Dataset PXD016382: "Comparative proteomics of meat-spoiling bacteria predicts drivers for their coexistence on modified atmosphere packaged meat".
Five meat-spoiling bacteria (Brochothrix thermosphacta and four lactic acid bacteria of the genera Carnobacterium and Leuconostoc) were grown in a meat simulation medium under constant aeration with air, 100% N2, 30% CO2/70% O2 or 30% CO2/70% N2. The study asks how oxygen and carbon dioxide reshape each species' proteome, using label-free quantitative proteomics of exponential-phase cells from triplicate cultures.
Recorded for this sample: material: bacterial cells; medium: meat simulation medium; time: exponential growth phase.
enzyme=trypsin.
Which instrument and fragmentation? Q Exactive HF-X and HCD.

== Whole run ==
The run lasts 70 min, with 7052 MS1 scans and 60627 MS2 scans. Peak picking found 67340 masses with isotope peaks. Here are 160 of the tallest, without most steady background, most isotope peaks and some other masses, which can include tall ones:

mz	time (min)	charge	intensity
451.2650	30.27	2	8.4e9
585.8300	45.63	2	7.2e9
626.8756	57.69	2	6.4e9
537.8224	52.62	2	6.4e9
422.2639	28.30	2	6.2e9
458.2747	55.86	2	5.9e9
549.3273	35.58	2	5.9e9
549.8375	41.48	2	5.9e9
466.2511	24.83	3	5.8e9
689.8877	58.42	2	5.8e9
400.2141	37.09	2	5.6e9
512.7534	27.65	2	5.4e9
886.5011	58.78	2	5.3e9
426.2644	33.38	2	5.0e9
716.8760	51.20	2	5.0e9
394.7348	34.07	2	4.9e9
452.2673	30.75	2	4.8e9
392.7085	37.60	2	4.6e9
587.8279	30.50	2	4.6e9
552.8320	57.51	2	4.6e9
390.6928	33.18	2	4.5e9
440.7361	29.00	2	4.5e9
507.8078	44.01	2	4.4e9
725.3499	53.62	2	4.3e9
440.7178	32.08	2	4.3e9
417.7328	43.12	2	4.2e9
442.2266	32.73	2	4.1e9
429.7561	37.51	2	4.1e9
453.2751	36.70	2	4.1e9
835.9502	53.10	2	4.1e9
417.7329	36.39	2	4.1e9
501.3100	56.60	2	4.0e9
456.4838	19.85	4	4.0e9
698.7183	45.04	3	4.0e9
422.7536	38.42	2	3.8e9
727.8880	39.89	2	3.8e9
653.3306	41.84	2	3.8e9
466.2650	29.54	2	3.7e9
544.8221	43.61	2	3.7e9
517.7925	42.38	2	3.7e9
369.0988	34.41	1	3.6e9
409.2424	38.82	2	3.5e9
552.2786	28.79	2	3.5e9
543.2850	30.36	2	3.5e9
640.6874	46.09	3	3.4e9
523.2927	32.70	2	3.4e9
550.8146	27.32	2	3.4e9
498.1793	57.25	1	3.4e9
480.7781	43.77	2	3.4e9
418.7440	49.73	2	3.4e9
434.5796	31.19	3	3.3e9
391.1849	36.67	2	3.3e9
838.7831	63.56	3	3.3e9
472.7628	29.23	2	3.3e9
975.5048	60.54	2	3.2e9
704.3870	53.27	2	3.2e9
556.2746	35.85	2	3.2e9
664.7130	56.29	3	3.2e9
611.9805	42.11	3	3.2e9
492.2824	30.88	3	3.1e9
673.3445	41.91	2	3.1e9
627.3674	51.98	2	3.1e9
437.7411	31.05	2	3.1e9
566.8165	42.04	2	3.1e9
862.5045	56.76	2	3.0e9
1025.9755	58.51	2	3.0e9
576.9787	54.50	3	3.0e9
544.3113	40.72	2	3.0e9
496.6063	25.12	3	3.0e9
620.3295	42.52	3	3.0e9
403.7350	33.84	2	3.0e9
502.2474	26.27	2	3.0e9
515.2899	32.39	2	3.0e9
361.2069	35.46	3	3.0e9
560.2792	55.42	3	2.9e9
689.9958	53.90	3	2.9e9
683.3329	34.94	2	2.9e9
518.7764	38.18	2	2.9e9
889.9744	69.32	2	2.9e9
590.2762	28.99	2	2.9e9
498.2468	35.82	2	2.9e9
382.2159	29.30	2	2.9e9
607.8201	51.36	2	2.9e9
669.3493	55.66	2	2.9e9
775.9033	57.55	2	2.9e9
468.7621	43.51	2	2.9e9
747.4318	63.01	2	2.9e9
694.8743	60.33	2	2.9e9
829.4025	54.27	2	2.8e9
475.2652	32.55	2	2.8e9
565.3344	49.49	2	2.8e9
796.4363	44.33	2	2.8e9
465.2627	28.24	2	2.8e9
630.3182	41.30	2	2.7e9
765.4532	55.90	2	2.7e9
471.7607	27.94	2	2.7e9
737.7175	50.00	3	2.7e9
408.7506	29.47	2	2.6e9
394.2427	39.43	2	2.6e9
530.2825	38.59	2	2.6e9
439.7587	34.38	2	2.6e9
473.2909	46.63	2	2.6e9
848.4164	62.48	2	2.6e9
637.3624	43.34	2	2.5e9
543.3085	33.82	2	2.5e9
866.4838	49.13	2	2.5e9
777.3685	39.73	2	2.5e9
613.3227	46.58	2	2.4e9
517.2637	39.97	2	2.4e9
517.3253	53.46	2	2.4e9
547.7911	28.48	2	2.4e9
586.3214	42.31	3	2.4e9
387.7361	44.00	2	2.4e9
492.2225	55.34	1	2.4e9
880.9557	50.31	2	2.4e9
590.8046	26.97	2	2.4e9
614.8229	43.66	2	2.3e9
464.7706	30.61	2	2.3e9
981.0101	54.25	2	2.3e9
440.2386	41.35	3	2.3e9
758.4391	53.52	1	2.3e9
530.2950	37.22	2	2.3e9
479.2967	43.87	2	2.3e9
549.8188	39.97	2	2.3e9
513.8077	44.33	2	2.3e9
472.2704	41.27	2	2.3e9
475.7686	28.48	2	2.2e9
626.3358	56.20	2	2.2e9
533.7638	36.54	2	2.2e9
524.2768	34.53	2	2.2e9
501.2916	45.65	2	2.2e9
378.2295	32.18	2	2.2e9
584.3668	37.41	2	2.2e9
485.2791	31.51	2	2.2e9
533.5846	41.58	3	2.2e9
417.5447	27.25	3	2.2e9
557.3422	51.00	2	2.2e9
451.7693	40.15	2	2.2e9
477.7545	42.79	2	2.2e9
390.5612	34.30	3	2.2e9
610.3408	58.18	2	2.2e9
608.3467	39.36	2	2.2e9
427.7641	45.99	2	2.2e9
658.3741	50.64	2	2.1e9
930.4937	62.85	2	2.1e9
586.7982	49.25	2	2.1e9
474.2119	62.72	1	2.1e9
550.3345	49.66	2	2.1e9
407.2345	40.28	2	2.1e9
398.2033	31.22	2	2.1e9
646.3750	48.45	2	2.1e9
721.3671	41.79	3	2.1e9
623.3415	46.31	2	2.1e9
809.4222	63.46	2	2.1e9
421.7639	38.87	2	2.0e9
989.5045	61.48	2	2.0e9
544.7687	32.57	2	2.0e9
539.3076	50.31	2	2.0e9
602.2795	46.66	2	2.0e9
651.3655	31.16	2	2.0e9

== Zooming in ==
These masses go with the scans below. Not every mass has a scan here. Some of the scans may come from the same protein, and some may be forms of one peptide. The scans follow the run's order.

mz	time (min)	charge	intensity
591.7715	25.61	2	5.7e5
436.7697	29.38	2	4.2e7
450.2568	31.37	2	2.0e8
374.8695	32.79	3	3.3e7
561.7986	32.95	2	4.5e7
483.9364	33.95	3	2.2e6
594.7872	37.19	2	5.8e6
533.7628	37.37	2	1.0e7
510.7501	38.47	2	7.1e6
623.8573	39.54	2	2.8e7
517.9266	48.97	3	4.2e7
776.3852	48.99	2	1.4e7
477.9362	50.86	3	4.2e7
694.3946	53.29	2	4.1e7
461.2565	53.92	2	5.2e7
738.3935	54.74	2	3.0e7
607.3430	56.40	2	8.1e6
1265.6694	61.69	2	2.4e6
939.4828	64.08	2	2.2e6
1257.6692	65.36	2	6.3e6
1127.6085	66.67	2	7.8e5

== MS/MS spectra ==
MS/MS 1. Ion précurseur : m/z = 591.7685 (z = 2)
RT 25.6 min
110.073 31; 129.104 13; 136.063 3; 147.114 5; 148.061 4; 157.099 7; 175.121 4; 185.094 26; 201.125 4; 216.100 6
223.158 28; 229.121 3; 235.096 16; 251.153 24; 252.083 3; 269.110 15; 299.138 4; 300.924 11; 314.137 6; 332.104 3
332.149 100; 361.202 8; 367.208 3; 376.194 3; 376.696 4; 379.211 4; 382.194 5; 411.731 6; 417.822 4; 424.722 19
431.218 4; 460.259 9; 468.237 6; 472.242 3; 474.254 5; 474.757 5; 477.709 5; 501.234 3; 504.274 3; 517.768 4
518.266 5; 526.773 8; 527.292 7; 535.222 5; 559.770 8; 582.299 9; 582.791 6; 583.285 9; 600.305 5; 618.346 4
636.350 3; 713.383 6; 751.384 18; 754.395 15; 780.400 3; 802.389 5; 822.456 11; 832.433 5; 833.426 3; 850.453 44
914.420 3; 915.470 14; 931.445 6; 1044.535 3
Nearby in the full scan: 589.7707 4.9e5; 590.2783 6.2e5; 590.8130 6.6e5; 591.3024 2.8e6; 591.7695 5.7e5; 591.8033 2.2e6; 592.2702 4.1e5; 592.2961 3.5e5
Possible peptides: unassigned

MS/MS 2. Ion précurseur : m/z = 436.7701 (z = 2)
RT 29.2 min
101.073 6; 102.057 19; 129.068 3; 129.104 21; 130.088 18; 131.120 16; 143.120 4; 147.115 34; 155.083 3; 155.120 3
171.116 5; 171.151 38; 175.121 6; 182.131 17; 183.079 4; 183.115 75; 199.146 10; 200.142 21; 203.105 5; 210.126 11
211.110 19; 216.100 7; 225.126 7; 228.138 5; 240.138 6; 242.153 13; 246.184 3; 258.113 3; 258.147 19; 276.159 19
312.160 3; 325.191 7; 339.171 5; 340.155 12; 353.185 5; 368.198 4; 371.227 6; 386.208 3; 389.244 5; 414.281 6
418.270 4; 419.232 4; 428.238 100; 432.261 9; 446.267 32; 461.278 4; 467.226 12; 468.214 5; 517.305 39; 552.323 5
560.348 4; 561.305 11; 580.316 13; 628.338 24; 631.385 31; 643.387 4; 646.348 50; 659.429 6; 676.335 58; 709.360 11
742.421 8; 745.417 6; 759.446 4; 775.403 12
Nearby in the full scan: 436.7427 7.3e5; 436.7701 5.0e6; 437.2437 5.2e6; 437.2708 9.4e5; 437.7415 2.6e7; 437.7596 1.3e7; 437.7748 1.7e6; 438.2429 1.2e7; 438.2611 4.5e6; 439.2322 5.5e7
Possible peptides: {"LQAVNTVK": "90%"}
From: Shikimate dehydrogenase (NADP(+)) (aroE, A0AB35G0D1)
Labelled peaks:
147.115  y1
631.385  y6
129.104  y1-H2O
130.088  y1-NH3
242.153  b2
742.421  y7-NH3
225.126  b2-NH3
101.073  immonium Q
759.446  y7
461.278  y4
560.348  y5
246.184  y2

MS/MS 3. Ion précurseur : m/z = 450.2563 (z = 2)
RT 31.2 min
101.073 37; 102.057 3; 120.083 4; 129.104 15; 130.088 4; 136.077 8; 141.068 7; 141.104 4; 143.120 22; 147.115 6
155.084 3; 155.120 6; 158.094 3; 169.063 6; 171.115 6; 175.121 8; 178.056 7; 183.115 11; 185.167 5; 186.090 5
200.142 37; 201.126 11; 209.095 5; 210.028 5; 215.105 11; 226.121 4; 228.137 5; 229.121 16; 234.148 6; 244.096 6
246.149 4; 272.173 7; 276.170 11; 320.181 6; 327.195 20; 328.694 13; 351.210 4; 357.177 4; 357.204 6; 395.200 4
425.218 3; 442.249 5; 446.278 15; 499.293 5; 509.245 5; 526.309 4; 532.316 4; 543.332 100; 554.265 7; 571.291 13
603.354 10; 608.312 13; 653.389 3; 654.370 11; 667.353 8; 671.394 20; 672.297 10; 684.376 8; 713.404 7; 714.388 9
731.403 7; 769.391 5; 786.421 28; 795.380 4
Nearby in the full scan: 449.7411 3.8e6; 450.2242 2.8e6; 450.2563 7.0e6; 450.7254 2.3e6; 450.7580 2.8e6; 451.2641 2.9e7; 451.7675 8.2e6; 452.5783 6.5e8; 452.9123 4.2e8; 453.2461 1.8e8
Possible peptides: {"IDQPGLTR": "99%"}
From: Aminopeptidase (KII88_07135, A0AB35G084)
Labelled peaks:
543.332  y5
101.073  immonium Q
786.421  y7
327.195  y6-H2O^2
671.394  y6
229.121  b2
446.278  y4
654.370  y6-NH3
201.126  a2
276.170  y2
175.121  y1
272.173  y5^2
769.391  y7-NH3
526.309  y5-NH3
357.177  b3
158.094  y1-NH3

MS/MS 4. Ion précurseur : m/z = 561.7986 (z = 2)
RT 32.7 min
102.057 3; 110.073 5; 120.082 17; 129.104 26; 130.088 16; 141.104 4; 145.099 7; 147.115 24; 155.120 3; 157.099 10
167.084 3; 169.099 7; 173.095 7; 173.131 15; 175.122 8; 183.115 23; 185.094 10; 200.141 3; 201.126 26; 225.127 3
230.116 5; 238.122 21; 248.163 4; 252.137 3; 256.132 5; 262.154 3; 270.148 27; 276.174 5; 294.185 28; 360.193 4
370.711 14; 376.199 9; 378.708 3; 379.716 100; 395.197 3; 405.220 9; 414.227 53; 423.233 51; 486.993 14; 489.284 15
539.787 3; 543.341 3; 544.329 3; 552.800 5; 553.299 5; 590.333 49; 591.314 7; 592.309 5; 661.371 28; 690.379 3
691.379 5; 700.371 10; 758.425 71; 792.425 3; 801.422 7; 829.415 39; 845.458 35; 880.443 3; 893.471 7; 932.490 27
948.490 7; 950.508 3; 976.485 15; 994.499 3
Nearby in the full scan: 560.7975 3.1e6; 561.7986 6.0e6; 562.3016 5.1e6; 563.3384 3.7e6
Possible peptides: {"TAERLEEFK": "99%"}
From: Aminopeptidase (KII88_07135, A0AB35G084)
Labelled peaks:
423.233  y3
829.415  b7
294.185  y2
932.490  y7-H2O
129.104  y1-H2O
147.115  y1
120.082  immonium F
130.088  y1-NH3
976.485  b8
700.371  b6
405.220  y3-H2O
145.099  a2
173.095  b2
801.422  a7
948.490  a8
553.299  p-H2O^2+i
552.800  p-H2O^2
276.174  y2-H2O
950.508  y7
102.057  immonium E

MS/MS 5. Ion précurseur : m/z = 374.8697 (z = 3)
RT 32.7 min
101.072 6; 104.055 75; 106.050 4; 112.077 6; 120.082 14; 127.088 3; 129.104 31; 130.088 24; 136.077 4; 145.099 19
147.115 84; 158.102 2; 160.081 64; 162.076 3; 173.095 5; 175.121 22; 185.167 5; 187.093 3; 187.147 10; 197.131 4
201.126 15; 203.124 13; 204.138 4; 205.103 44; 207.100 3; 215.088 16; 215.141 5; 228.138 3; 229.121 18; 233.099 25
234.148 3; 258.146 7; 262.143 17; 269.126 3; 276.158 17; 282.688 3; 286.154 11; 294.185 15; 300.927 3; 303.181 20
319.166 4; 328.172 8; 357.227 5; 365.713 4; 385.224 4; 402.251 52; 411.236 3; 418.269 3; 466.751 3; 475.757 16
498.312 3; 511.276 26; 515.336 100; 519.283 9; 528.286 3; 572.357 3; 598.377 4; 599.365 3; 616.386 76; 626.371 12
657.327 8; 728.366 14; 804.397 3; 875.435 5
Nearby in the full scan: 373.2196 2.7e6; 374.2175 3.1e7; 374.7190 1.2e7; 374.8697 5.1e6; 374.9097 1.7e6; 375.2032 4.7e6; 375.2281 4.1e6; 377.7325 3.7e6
Same neutral mass as scan 4, in a different charge state and at about the same time. The peaks in common include that scan's b2, y1 and y2.
Possible peptides: {"TAERLEEFK": "99%"}
From: Aminopeptidase (KII88_07135, A0AB35G084)
Labelled peaks:
147.115  y1
129.104  y1-H2O
511.276  y8^2
130.088  y1-NH3
145.099  a2
475.757  y7^2
294.185  y2
120.082  immonium F
173.095  b2
411.236  y6^2
466.751  y7-H2O^2
528.286  internal-ERLE

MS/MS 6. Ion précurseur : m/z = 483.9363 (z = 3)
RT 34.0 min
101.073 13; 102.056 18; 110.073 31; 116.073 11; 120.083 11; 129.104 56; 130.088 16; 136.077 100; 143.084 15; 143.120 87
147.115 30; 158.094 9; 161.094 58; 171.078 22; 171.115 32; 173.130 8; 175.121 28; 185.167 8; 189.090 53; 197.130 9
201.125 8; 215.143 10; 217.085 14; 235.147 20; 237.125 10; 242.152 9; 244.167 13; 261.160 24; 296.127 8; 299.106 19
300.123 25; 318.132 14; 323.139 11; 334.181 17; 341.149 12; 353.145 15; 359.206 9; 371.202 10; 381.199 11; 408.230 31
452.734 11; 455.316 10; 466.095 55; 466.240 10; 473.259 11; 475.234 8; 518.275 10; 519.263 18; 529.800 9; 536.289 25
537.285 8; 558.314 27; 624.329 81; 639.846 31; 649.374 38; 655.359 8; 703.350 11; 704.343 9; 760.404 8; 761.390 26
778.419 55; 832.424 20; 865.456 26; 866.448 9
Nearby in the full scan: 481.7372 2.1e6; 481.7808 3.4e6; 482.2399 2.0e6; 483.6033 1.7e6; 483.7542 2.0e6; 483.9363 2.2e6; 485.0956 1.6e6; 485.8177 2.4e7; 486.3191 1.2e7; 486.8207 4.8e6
Possible peptides: {"AVYGLIAHPAGHSR as its M+1 isotope": "99%"}
From: Shikimate dehydrogenase (NADP(+)) (aroE, A0AB35G0D1)
Labelled peaks:
136.077  immonium Y
143.120  a2
624.329  y6
171.115  b2
110.073  immonium H
639.846  y12^2
175.121  y1
558.314  y11^2
761.390  y7
832.424  y8
334.181  b3
473.259  y9^2
381.199  y7^2
158.094  y1-NH3
529.800  y10^2

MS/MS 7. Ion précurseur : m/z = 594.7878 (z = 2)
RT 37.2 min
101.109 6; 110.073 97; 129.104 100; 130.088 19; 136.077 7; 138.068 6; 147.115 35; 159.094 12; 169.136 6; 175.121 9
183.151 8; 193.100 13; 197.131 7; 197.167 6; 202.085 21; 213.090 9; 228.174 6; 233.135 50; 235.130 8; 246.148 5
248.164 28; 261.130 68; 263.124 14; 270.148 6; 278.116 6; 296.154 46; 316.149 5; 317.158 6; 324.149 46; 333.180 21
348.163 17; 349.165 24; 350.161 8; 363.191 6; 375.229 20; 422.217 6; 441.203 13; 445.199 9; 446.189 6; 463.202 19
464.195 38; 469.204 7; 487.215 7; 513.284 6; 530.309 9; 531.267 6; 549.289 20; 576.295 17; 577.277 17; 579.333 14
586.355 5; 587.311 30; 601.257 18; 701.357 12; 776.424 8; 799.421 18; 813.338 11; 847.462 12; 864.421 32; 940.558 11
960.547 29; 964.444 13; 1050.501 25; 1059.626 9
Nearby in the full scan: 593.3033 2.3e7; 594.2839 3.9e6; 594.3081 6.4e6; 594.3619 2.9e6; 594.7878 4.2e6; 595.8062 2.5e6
Possible peptides: {"HWYNPDLDK as its M+1 isotope": "99%"}
From: Thymidine kinase (tdk, A0AB35G1E4)
Labelled peaks:
129.104  y1-H2O
110.073  immonium H
296.154  a2
324.149  b2
464.195  internal-WYN
147.115  y1
864.421  y7
587.311  y5
1050.501  y8
375.229  y3
130.088  y1-NH3
601.257  b4
441.203  internal-PDLD
701.357  y6
159.094  immonium W
813.338  b6
469.204  b3-H2O
136.077  immonium Y
487.215  b3
101.109  immonium K

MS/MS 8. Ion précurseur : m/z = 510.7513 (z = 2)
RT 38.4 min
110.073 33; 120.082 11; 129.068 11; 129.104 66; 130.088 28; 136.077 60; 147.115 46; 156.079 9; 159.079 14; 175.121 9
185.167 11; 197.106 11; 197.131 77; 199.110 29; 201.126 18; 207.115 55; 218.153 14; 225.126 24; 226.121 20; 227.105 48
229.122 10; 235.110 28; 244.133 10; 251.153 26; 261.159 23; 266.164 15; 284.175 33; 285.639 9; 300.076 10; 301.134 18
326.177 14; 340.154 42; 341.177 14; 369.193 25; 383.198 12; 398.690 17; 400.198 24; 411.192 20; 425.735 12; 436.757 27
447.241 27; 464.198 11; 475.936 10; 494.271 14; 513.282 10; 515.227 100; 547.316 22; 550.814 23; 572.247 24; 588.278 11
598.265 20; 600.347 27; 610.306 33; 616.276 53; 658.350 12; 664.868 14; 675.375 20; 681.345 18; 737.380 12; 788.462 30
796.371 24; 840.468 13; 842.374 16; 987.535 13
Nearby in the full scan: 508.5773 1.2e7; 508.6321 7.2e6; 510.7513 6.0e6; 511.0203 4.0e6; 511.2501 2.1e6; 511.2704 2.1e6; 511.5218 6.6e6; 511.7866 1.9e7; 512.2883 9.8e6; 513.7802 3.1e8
Possible peptides: {"[Gln->pyro-Glu]-QIDAYYHK": "99%"}
From: Shikimate dehydrogenase (NADP(+)) (aroE, A0AB35G0D1)
Labelled peaks:
197.131  a2
129.104  y1-H2O
136.077  immonium Y
207.115  b2-H2O
147.115  y1
340.154  b3
284.175  y2
610.306  y4
110.073  immonium H
130.088  y1-NH3
447.241  y3
796.371  y6
225.126  b2
411.192  b4
681.345  y5
398.690  y6^2
266.164  y2-H2O
341.177  y5^2
383.198  a4
464.198  internal-YYH
Probable second peptide in the scan: GRADDTPEVIDNRLEVNK, charge 4, m/z 511.02; its peaks: y2 261.159, b4 400.198, b5 515.227, b6 616.276, b8 842.374, y8 987.535

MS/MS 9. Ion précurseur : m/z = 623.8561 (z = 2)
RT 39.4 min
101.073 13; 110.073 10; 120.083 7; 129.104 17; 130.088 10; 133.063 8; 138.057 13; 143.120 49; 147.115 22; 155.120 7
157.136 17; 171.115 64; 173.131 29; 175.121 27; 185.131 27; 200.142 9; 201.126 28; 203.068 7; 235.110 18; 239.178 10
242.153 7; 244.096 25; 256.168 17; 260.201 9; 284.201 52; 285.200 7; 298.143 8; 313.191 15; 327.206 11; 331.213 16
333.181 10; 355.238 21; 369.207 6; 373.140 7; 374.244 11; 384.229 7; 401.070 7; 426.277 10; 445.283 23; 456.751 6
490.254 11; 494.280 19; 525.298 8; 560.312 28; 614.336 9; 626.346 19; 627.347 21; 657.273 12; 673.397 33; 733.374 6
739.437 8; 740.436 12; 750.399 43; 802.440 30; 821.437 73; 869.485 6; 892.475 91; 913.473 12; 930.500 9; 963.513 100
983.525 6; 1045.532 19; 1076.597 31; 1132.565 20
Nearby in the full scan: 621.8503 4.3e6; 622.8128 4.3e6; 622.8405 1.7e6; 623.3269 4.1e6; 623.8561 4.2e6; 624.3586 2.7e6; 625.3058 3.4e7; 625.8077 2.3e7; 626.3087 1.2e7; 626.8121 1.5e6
Possible peptides: {"AVIAAAQQYGVR": "99%"}
From: Shikimate dehydrogenase (NADP(+)) (aroE, A0AB35G0D1)
Labelled peaks:
963.513  y9
892.475  y8
821.437  y7
171.115  b2
284.201  b3
143.120  a2
750.399  y6
1076.597  y10
175.121  y1
185.131  internal-IA
355.238  b4
494.280  y4
157.136  internal-IA-CO
256.168  internal-IAA
331.213  y3
101.073  immonium Q
327.206  internal-IAAA
426.277  b5
733.374  y6-NH3
Probable second peptide in the scan: LSDQELDANIK, charge 2, m/z 623.33; its peaks: y1 147.115, b2 201.126, y2 260.201, y3 374.244, y4 445.283, y5 560.312, y6 673.397, y7 802.440, y8 930.500, y9 1045.532, y10 1132.565

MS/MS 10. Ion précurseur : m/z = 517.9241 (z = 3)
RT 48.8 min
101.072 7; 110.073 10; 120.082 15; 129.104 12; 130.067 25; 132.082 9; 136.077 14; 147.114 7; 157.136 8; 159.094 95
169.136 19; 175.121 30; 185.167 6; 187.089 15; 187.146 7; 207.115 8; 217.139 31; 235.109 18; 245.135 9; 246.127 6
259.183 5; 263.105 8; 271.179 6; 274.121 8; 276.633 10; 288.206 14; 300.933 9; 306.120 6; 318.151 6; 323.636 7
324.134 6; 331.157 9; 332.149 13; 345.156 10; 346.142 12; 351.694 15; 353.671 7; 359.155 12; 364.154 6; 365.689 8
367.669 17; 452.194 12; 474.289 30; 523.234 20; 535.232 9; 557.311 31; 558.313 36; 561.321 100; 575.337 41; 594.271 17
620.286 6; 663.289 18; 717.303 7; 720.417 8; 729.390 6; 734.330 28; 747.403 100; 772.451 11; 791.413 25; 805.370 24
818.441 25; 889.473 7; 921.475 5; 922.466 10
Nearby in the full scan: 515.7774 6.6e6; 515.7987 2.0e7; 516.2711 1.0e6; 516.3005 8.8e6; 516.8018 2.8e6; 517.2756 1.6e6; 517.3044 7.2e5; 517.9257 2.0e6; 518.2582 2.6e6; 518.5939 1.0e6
Possible peptides: {"NPHGEQAAWSWLR": "90%"}
From: Aminopeptidase (KII88_07135, A0AB35G084)
Labelled peaks:
747.403  y5
561.321  y4
159.094  immonium W
175.121  y1
474.289  y3
734.330  b7
818.441  y6
805.370  b8
663.289  b6
367.669  b7^2
288.206  y2
332.149  b6^2
359.155  b7-NH3^2
452.194  internal-HGEQ
110.073  immonium H
331.157  b3-H2O
535.232  b5
365.689  y5-NH3^2
274.121  internal-WS
323.636  b6-NH3^2
101.072  immonium Q
889.473  y7
717.303  b7-NH3
246.127  internal-WS-CO
620.286  internal-PHGEQA
324.134  internal-HGE
271.179  y2-NH3
729.390  y5-H2O

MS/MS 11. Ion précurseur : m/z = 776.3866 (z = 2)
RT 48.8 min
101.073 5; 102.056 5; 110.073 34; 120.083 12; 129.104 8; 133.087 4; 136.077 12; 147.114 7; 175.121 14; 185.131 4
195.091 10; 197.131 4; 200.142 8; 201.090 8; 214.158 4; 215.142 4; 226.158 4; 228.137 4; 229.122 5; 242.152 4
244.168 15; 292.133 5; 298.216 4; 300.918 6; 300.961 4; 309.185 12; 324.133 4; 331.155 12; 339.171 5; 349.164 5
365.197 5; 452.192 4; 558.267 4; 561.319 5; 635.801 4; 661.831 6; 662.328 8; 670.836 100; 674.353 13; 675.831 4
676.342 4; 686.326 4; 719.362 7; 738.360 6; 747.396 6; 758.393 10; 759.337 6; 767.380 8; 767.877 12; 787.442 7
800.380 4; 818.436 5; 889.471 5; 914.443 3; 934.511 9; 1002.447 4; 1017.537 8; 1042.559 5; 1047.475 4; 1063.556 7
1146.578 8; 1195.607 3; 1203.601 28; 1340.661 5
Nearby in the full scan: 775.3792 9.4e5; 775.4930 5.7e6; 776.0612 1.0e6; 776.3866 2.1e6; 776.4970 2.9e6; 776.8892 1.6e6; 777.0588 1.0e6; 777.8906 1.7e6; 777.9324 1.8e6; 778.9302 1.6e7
The same neutral mass as scan 10, at another charge and at about the same time. Recurring here: scan 10's y1, y4, y5, y6 and y7.
Possible peptides: {"NPHGEQAAWSWLR": "99%"}
From: Aminopeptidase (KII88_07135, A0AB35G084)
Labelled peaks:
670.836  y11^2
110.073  immonium H
1203.601  y10
175.121  y1
331.155  b3-H2O
767.877  p-NH3^2
195.091  internal-HG
1017.537  y8
662.328  y11-NH3^2
767.380  p-H2O^2
1146.578  y9
719.362  y12^2
661.831  y11-H2O^2
747.396  y5
349.164  b3
889.471  y7
818.436  y6
101.073  immonium Q
102.056  immonium E
561.319  y4
1340.661  y11
324.133  internal-HGE
452.192  internal-HGEQ

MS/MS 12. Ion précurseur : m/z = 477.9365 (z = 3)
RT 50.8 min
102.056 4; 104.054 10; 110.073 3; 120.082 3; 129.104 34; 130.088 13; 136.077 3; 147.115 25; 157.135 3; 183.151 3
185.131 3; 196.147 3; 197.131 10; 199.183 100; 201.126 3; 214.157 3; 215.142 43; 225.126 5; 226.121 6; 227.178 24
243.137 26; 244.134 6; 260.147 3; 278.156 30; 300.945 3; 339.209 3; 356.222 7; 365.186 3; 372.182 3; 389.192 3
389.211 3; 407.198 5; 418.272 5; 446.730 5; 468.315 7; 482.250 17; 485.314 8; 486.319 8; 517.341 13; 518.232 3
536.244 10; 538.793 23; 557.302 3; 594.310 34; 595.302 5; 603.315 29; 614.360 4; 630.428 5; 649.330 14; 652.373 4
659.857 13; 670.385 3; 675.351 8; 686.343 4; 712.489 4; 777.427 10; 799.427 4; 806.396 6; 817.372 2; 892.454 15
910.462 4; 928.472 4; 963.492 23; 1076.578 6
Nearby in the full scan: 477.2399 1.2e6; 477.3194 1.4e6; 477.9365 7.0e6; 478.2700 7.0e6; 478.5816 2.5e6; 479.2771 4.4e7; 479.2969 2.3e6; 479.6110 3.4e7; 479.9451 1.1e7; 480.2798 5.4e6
Possible peptides: {"LIELADKLEEMK": "99%"}
From: Thymidine kinase (tdk, A0AB35G1E4)
Labelled peaks:
199.183  a2
215.142  internal-IE-CO
594.310  y10-H2O^2
129.104  y1-H2O
278.156  y2
603.315  y10^2
243.137  internal-IE
147.115  y1
227.178  b2
963.492  y8
538.793  y9^2
482.250  y8^2
892.454  y7
649.330  y5
130.088  y1-NH3
659.857  y11^2
104.054  immonium M
536.244  y4
777.427  y6
356.222  b3
1076.578  y9
244.134  internal-DK
407.198  y3
446.730  y7^2
225.126  internal-IE-H2O
102.056  immonium E
389.192  y3-H2O
157.135  internal-LA-CO
185.131  internal-LA
260.147  y2-H2O
372.182  internal-LEE
518.232  y4-H2O

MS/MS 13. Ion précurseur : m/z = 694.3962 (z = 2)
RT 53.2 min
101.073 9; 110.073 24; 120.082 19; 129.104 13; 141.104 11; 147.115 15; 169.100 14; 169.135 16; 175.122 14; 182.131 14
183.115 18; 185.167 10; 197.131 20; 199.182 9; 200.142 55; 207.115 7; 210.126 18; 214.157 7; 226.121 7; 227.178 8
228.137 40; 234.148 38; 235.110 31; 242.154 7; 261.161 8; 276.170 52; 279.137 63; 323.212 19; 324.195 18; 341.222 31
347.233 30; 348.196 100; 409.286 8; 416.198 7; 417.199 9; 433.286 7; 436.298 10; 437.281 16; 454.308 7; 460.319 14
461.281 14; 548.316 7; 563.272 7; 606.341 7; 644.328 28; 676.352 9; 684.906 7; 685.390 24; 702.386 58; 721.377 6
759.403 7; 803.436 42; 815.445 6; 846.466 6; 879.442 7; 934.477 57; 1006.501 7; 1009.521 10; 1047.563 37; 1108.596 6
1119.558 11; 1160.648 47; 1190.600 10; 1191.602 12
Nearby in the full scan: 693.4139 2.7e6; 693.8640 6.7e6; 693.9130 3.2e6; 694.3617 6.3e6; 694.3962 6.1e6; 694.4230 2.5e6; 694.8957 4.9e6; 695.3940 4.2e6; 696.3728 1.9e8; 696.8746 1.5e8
Possible peptides: {"QVLLMTPITDTR": "99%"}
From: Thymidine kinase (tdk, A0AB35G1E4)
Labelled peaks:
702.386  y6
934.477  y8
200.142  a2
276.170  y2
1160.648  y10
803.436  y7
228.137  b2
1047.563  y9
341.222  b3
685.390  p-H2O^2
323.212  b3-H2O
210.126  b2-H2O
324.195  b3-NH3
437.281  b4-NH3
175.122  y1
436.298  b4-H2O
101.073  a1
199.182  internal-LL-CO
227.178  internal-LL
454.308  b4

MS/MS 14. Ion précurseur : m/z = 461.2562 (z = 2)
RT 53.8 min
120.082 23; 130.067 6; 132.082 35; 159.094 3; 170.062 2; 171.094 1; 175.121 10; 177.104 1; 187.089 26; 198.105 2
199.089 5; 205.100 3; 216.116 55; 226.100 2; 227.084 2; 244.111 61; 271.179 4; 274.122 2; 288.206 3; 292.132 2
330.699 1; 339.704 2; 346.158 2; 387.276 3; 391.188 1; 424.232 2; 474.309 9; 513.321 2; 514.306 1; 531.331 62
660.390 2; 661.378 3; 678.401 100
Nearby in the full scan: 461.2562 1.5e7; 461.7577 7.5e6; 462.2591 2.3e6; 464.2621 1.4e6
Possible peptides: {"GWFGSVLR": "99%"}
From: Aminopeptidase (KII88_07135, A0AB35G084)
Labelled peaks:
678.401  y6
531.331  y5
244.111  b2
216.116  a2
120.082  immonium F
175.121  y1
474.309  y4
271.179  y2-NH3
159.094  immonium W
661.378  y6-NH3
387.276  y3
205.100  internal-FG
288.206  y2
660.390  y6-H2O
513.321  y5-H2O
339.704  y6^2
424.232  y7-NH3^2
226.100  b2-H2O
274.122  internal-FGS-H2O
292.132  internal-FGS
514.306  y5-NH3
330.699  y6-H2O^2
177.104  internal-FG-CO

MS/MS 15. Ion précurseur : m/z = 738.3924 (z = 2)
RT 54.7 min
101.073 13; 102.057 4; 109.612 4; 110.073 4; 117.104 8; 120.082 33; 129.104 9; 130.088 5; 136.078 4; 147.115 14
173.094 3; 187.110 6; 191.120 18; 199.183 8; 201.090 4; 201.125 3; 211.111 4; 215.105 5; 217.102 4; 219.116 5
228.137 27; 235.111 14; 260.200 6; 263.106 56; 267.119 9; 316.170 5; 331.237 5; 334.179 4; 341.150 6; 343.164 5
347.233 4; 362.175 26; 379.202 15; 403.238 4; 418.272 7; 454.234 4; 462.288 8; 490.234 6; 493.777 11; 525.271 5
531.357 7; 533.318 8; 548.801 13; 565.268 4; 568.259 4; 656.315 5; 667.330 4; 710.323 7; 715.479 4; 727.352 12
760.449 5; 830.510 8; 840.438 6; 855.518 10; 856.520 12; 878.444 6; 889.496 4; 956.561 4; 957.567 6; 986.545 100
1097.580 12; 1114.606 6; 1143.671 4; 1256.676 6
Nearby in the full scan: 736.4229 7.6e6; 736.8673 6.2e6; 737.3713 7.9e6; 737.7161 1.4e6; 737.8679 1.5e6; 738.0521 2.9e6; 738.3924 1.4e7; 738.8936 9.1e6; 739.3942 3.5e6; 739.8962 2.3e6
Possible peptides: {"FDVQPENLAMAIK": "99%"}
From: Shikimate dehydrogenase (NADP(+)) (aroE, A0AB35G0D1)
Labelled peaks:
986.545  y9
263.106  b2
120.082  immonium F
228.137  internal-VQ
362.175  b3
147.115  y1
235.111  a2
548.801  y10-H2O^2
101.073  immonium Q
1097.580  y10-NH3
493.777  y9^2
129.104  y1-H2O
533.318  y5
490.234  b4
341.150  internal-PEN
187.110  internal-DV-CO
260.200  y2
1114.606  y10
760.449  y7
656.315  internal-PENLAM
525.271  internal-PENLA
130.088  y1-NH3
343.164  internal-DVQ
215.105  internal-DV
331.237  y3
316.170  internal-LAM
334.179  a3
102.057  immonium E
454.234  internal-VQPE
889.496  y8

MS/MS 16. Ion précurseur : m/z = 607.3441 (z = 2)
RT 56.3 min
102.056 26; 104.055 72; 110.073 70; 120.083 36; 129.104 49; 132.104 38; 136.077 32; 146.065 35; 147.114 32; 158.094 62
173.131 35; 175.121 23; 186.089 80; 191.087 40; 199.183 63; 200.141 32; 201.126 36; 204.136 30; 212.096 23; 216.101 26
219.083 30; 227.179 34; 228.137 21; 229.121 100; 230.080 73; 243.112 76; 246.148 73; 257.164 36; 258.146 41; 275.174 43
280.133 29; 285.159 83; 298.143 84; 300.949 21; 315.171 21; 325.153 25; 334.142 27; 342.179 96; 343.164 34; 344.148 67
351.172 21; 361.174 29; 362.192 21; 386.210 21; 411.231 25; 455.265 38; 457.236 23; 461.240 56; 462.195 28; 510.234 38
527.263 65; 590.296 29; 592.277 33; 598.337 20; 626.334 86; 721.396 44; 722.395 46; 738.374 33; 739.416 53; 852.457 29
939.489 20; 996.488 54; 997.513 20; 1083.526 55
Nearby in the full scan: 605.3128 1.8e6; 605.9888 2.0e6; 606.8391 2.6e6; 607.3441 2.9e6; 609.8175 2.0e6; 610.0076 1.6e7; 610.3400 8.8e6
Possible peptides: {"NAVNQVIIDNI as its M+1 isotope": "99%"}
From: Aminopeptidase (KII88_07135, A0AB35G084)
Labelled peaks:
229.121  y2-NH3
342.179  internal-VNQ
626.334  b6
285.159  b3
186.089  b2
246.148  y2
344.148  y3-NH3
527.263  b5
158.094  a2
739.416  b7
722.395  b7-NH3
510.234  b5-NH3
132.104  y1
455.265  internal-NQVI
257.164  a3
343.164  y3-H2O
361.174  y3
457.236  y4-NH3
228.137  y2-H2O
598.337  a6

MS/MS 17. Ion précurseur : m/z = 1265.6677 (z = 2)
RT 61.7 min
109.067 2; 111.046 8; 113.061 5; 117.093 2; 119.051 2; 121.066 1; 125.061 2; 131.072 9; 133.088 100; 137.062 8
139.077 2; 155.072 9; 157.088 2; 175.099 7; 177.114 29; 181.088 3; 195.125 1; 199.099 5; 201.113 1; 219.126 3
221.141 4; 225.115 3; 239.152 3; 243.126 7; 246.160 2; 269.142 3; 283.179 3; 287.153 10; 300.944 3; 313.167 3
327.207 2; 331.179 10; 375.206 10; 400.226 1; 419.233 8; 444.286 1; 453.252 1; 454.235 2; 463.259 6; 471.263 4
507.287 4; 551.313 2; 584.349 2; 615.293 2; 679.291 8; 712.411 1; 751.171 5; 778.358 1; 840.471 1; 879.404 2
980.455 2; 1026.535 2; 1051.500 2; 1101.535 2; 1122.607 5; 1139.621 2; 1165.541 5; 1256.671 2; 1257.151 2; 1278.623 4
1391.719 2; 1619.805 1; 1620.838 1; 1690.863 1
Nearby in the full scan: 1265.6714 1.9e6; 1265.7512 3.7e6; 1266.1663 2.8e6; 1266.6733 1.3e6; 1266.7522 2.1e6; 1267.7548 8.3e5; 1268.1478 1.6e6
Possible peptides: {"ALTNALQQADLLINATTVGM[Oxidation]NDAR": "90%"}
From: Shikimate dehydrogenase (NADP(+)) (aroE, A0AB35G0D1)
Labelled peaks:
679.291  y6
1165.541  y11
1122.607  b11-NH3
1278.623  y12
471.263  b5
1257.151  p-NH3^2
980.455  y9
615.293  y6-CH4SO
246.160  y2
879.404  y8
1391.719  y13
584.349  b6
1051.500  y10
1256.671  p-H2O^2
1139.621  b11
454.235  b5-NH3
1026.535  b10
1690.863  y16
712.411  b7
778.358  y7
1619.805  y15
453.252  b5-H2O
840.471  b8
400.226  b4

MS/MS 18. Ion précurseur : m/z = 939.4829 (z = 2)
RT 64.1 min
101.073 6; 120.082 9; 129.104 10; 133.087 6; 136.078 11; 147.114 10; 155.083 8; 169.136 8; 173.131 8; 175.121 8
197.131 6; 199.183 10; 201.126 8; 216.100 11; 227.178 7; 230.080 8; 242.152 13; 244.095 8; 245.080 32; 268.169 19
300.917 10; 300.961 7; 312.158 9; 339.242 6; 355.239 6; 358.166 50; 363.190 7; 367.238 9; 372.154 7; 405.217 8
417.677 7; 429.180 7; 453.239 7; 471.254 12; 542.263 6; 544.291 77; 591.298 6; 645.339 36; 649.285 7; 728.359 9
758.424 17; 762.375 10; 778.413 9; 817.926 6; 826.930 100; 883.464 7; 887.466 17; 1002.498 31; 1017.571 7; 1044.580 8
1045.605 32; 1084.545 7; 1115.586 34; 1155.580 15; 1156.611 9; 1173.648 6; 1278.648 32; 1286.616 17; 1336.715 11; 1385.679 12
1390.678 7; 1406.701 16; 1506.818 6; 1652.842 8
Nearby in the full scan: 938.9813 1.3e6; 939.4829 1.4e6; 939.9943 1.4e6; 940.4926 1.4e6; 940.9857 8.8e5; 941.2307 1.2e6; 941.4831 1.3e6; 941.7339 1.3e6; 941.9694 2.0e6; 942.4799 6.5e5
Possible peptides: {"EDIIQYLDELTPSANR as its M+1 isotope": "99%"}
From: Shikimate dehydrogenase (NADP(+)) (aroE, A0AB35G0D1)
Labelled peaks:
544.291  y5
358.166  b3
645.339  y6
1115.586  y10
245.080  b2
1278.648  y11
1002.498  y9
758.424  y7
887.466  y8
1406.701  y12
242.152  internal-IQ
471.254  b4
136.078  immonium Y
762.375  b6
199.183  internal-II-CO
175.121  y1
405.217  internal-IQY
227.178  internal-II
453.239  b4-H2O
355.239  internal-IIQ
101.073  immonium Q

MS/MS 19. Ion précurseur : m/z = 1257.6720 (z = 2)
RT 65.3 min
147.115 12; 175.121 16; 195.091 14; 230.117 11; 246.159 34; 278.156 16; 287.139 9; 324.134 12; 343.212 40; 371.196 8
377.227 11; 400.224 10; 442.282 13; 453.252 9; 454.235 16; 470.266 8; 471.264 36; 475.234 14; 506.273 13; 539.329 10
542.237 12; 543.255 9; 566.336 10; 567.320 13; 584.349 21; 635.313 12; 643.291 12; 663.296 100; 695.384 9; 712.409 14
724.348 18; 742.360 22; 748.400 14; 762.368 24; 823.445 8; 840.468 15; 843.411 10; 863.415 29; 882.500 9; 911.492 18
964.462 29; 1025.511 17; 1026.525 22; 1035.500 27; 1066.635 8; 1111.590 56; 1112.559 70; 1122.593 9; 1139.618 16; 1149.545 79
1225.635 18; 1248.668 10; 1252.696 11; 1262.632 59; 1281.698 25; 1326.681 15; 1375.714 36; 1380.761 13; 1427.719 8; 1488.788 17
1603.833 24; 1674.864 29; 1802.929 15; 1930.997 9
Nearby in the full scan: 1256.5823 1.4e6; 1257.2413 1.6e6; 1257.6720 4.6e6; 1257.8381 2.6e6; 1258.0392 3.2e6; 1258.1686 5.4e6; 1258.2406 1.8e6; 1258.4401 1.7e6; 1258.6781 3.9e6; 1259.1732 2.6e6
Relative to scan 17, this peptide measures about 15.99 Da lighter. Shared peaks include scan 17's b4, b5, b6, b7, b8, b10, b11 and y2. Moved by the same mass: that scan's y6 to 663.296, y7 to 762.368, y8 to 863.415, y9 to 964.462, y10 to 1035.500.
Possible peptides: {"ALTNALQQADLLINATTVGMNDAR": "99%"}
From: Shikimate dehydrogenase (NADP(+)) (aroE, A0AB35G0D1)
Labelled peaks:
663.296  y6
1149.545  y11
1262.632  y12
1375.714  y13
471.264  b5
246.159  y2
863.415  y8
964.462  y9
1674.864  y16
1035.500  y10
762.368  y7
1603.833  y15
1026.525  b10
584.349  b6
1488.788  y14
175.121  y1
454.235  b5-NH3
1139.618  b11
840.468  b8
1802.929  y17
712.409  b7
475.234  y4
567.320  b6-NH3
1252.696  b12
566.336  b6-H2O
1248.668  p-H2O^2
400.224  b4
1930.997  y18
453.252  b5-H2O
695.384  b7-NH3
1122.593  b11-NH3
287.139  internal-TNA
823.445  b8-NH3

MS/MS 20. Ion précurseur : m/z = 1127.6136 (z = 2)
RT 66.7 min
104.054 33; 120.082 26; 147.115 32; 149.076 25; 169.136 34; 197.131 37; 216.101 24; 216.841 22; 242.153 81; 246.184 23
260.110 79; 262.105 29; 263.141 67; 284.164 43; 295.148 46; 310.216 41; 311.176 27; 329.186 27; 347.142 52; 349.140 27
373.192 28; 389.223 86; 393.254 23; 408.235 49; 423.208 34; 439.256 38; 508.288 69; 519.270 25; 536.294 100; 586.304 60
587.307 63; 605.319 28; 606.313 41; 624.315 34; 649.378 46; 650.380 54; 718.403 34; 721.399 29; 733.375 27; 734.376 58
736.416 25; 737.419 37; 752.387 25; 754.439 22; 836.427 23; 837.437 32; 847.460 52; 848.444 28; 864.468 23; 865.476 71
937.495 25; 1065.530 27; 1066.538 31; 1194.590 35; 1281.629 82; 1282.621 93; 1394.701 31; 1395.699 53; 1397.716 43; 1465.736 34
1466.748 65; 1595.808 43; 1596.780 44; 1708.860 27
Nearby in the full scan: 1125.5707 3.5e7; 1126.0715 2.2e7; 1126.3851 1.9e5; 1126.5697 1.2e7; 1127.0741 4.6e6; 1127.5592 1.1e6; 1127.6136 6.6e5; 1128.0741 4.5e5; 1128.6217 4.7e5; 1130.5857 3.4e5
Possible peptides: unidentified

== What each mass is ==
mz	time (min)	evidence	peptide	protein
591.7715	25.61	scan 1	unlabelled	-
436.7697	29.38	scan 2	LQAVNTVK	aroE
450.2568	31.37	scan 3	IDQPGLTR	Aminopeptidase (A0AB35G084)
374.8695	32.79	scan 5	TAERLEEFK	Aminopeptidase (A0AB35G084)
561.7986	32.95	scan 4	TAERLEEFK	Aminopeptidase (A0AB35G084)
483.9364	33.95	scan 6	AVYGLIAHPAGHSR as its M+1 isotope	aroE
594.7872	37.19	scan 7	HWYNPDLDK as its M+1 isotope	tdk
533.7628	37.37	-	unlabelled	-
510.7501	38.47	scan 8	[Gln->pyro-Glu]-QIDAYYHK	aroE
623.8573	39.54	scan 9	AVIAAAQQYGVR	aroE
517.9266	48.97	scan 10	NPHGEQAAWSWLR	Aminopeptidase (A0AB35G084)
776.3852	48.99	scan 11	NPHGEQAAWSWLR	Aminopeptidase (A0AB35G084)
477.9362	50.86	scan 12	LIELADKLEEMK	tdk
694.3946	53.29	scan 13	QVLLMTPITDTR	tdk
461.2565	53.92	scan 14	GWFGSVLR	Aminopeptidase (A0AB35G084)
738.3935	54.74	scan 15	FDVQPENLAMAIK	aroE
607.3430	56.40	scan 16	NAVNQVIIDNI as its M+1 isotope	Aminopeptidase (A0AB35G084)
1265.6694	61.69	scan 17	ALTNALQQADLLINATTVGM[Oxidation]NDAR	aroE
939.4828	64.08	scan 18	EDIIQYLDELTPSANR as its M+1 isotope	aroE
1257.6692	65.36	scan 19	ALTNALQQADLLINATTVGMNDAR	aroE
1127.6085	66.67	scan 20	unlabelled	-

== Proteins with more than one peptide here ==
- Scans 2, 6, 8, 9, 15, 17, 18 and 19: 7 peptides of Shikimate dehydrogenase (NADP(+)) (aroE, A0AB35G0D1). These scans cover residues 2-15, 28-48, 66-89, 129-140 and 177-200 of its 275 residues.
- Scans 3, 4, 5, 10, 11, 14 and 16: 5 peptides of Aminopeptidase (KII88_07135, A0AB35G084). These scans cover residues 741-761, 790-798, 805-812 and 833-843 of its 843 residues.
- Scans 7, 12 and 13: 3 peptides of Thymidine kinase (tdk, A0AB35G1E4). These scans cover residues 32-43, 130-141 and 184-192 of its 200 residues.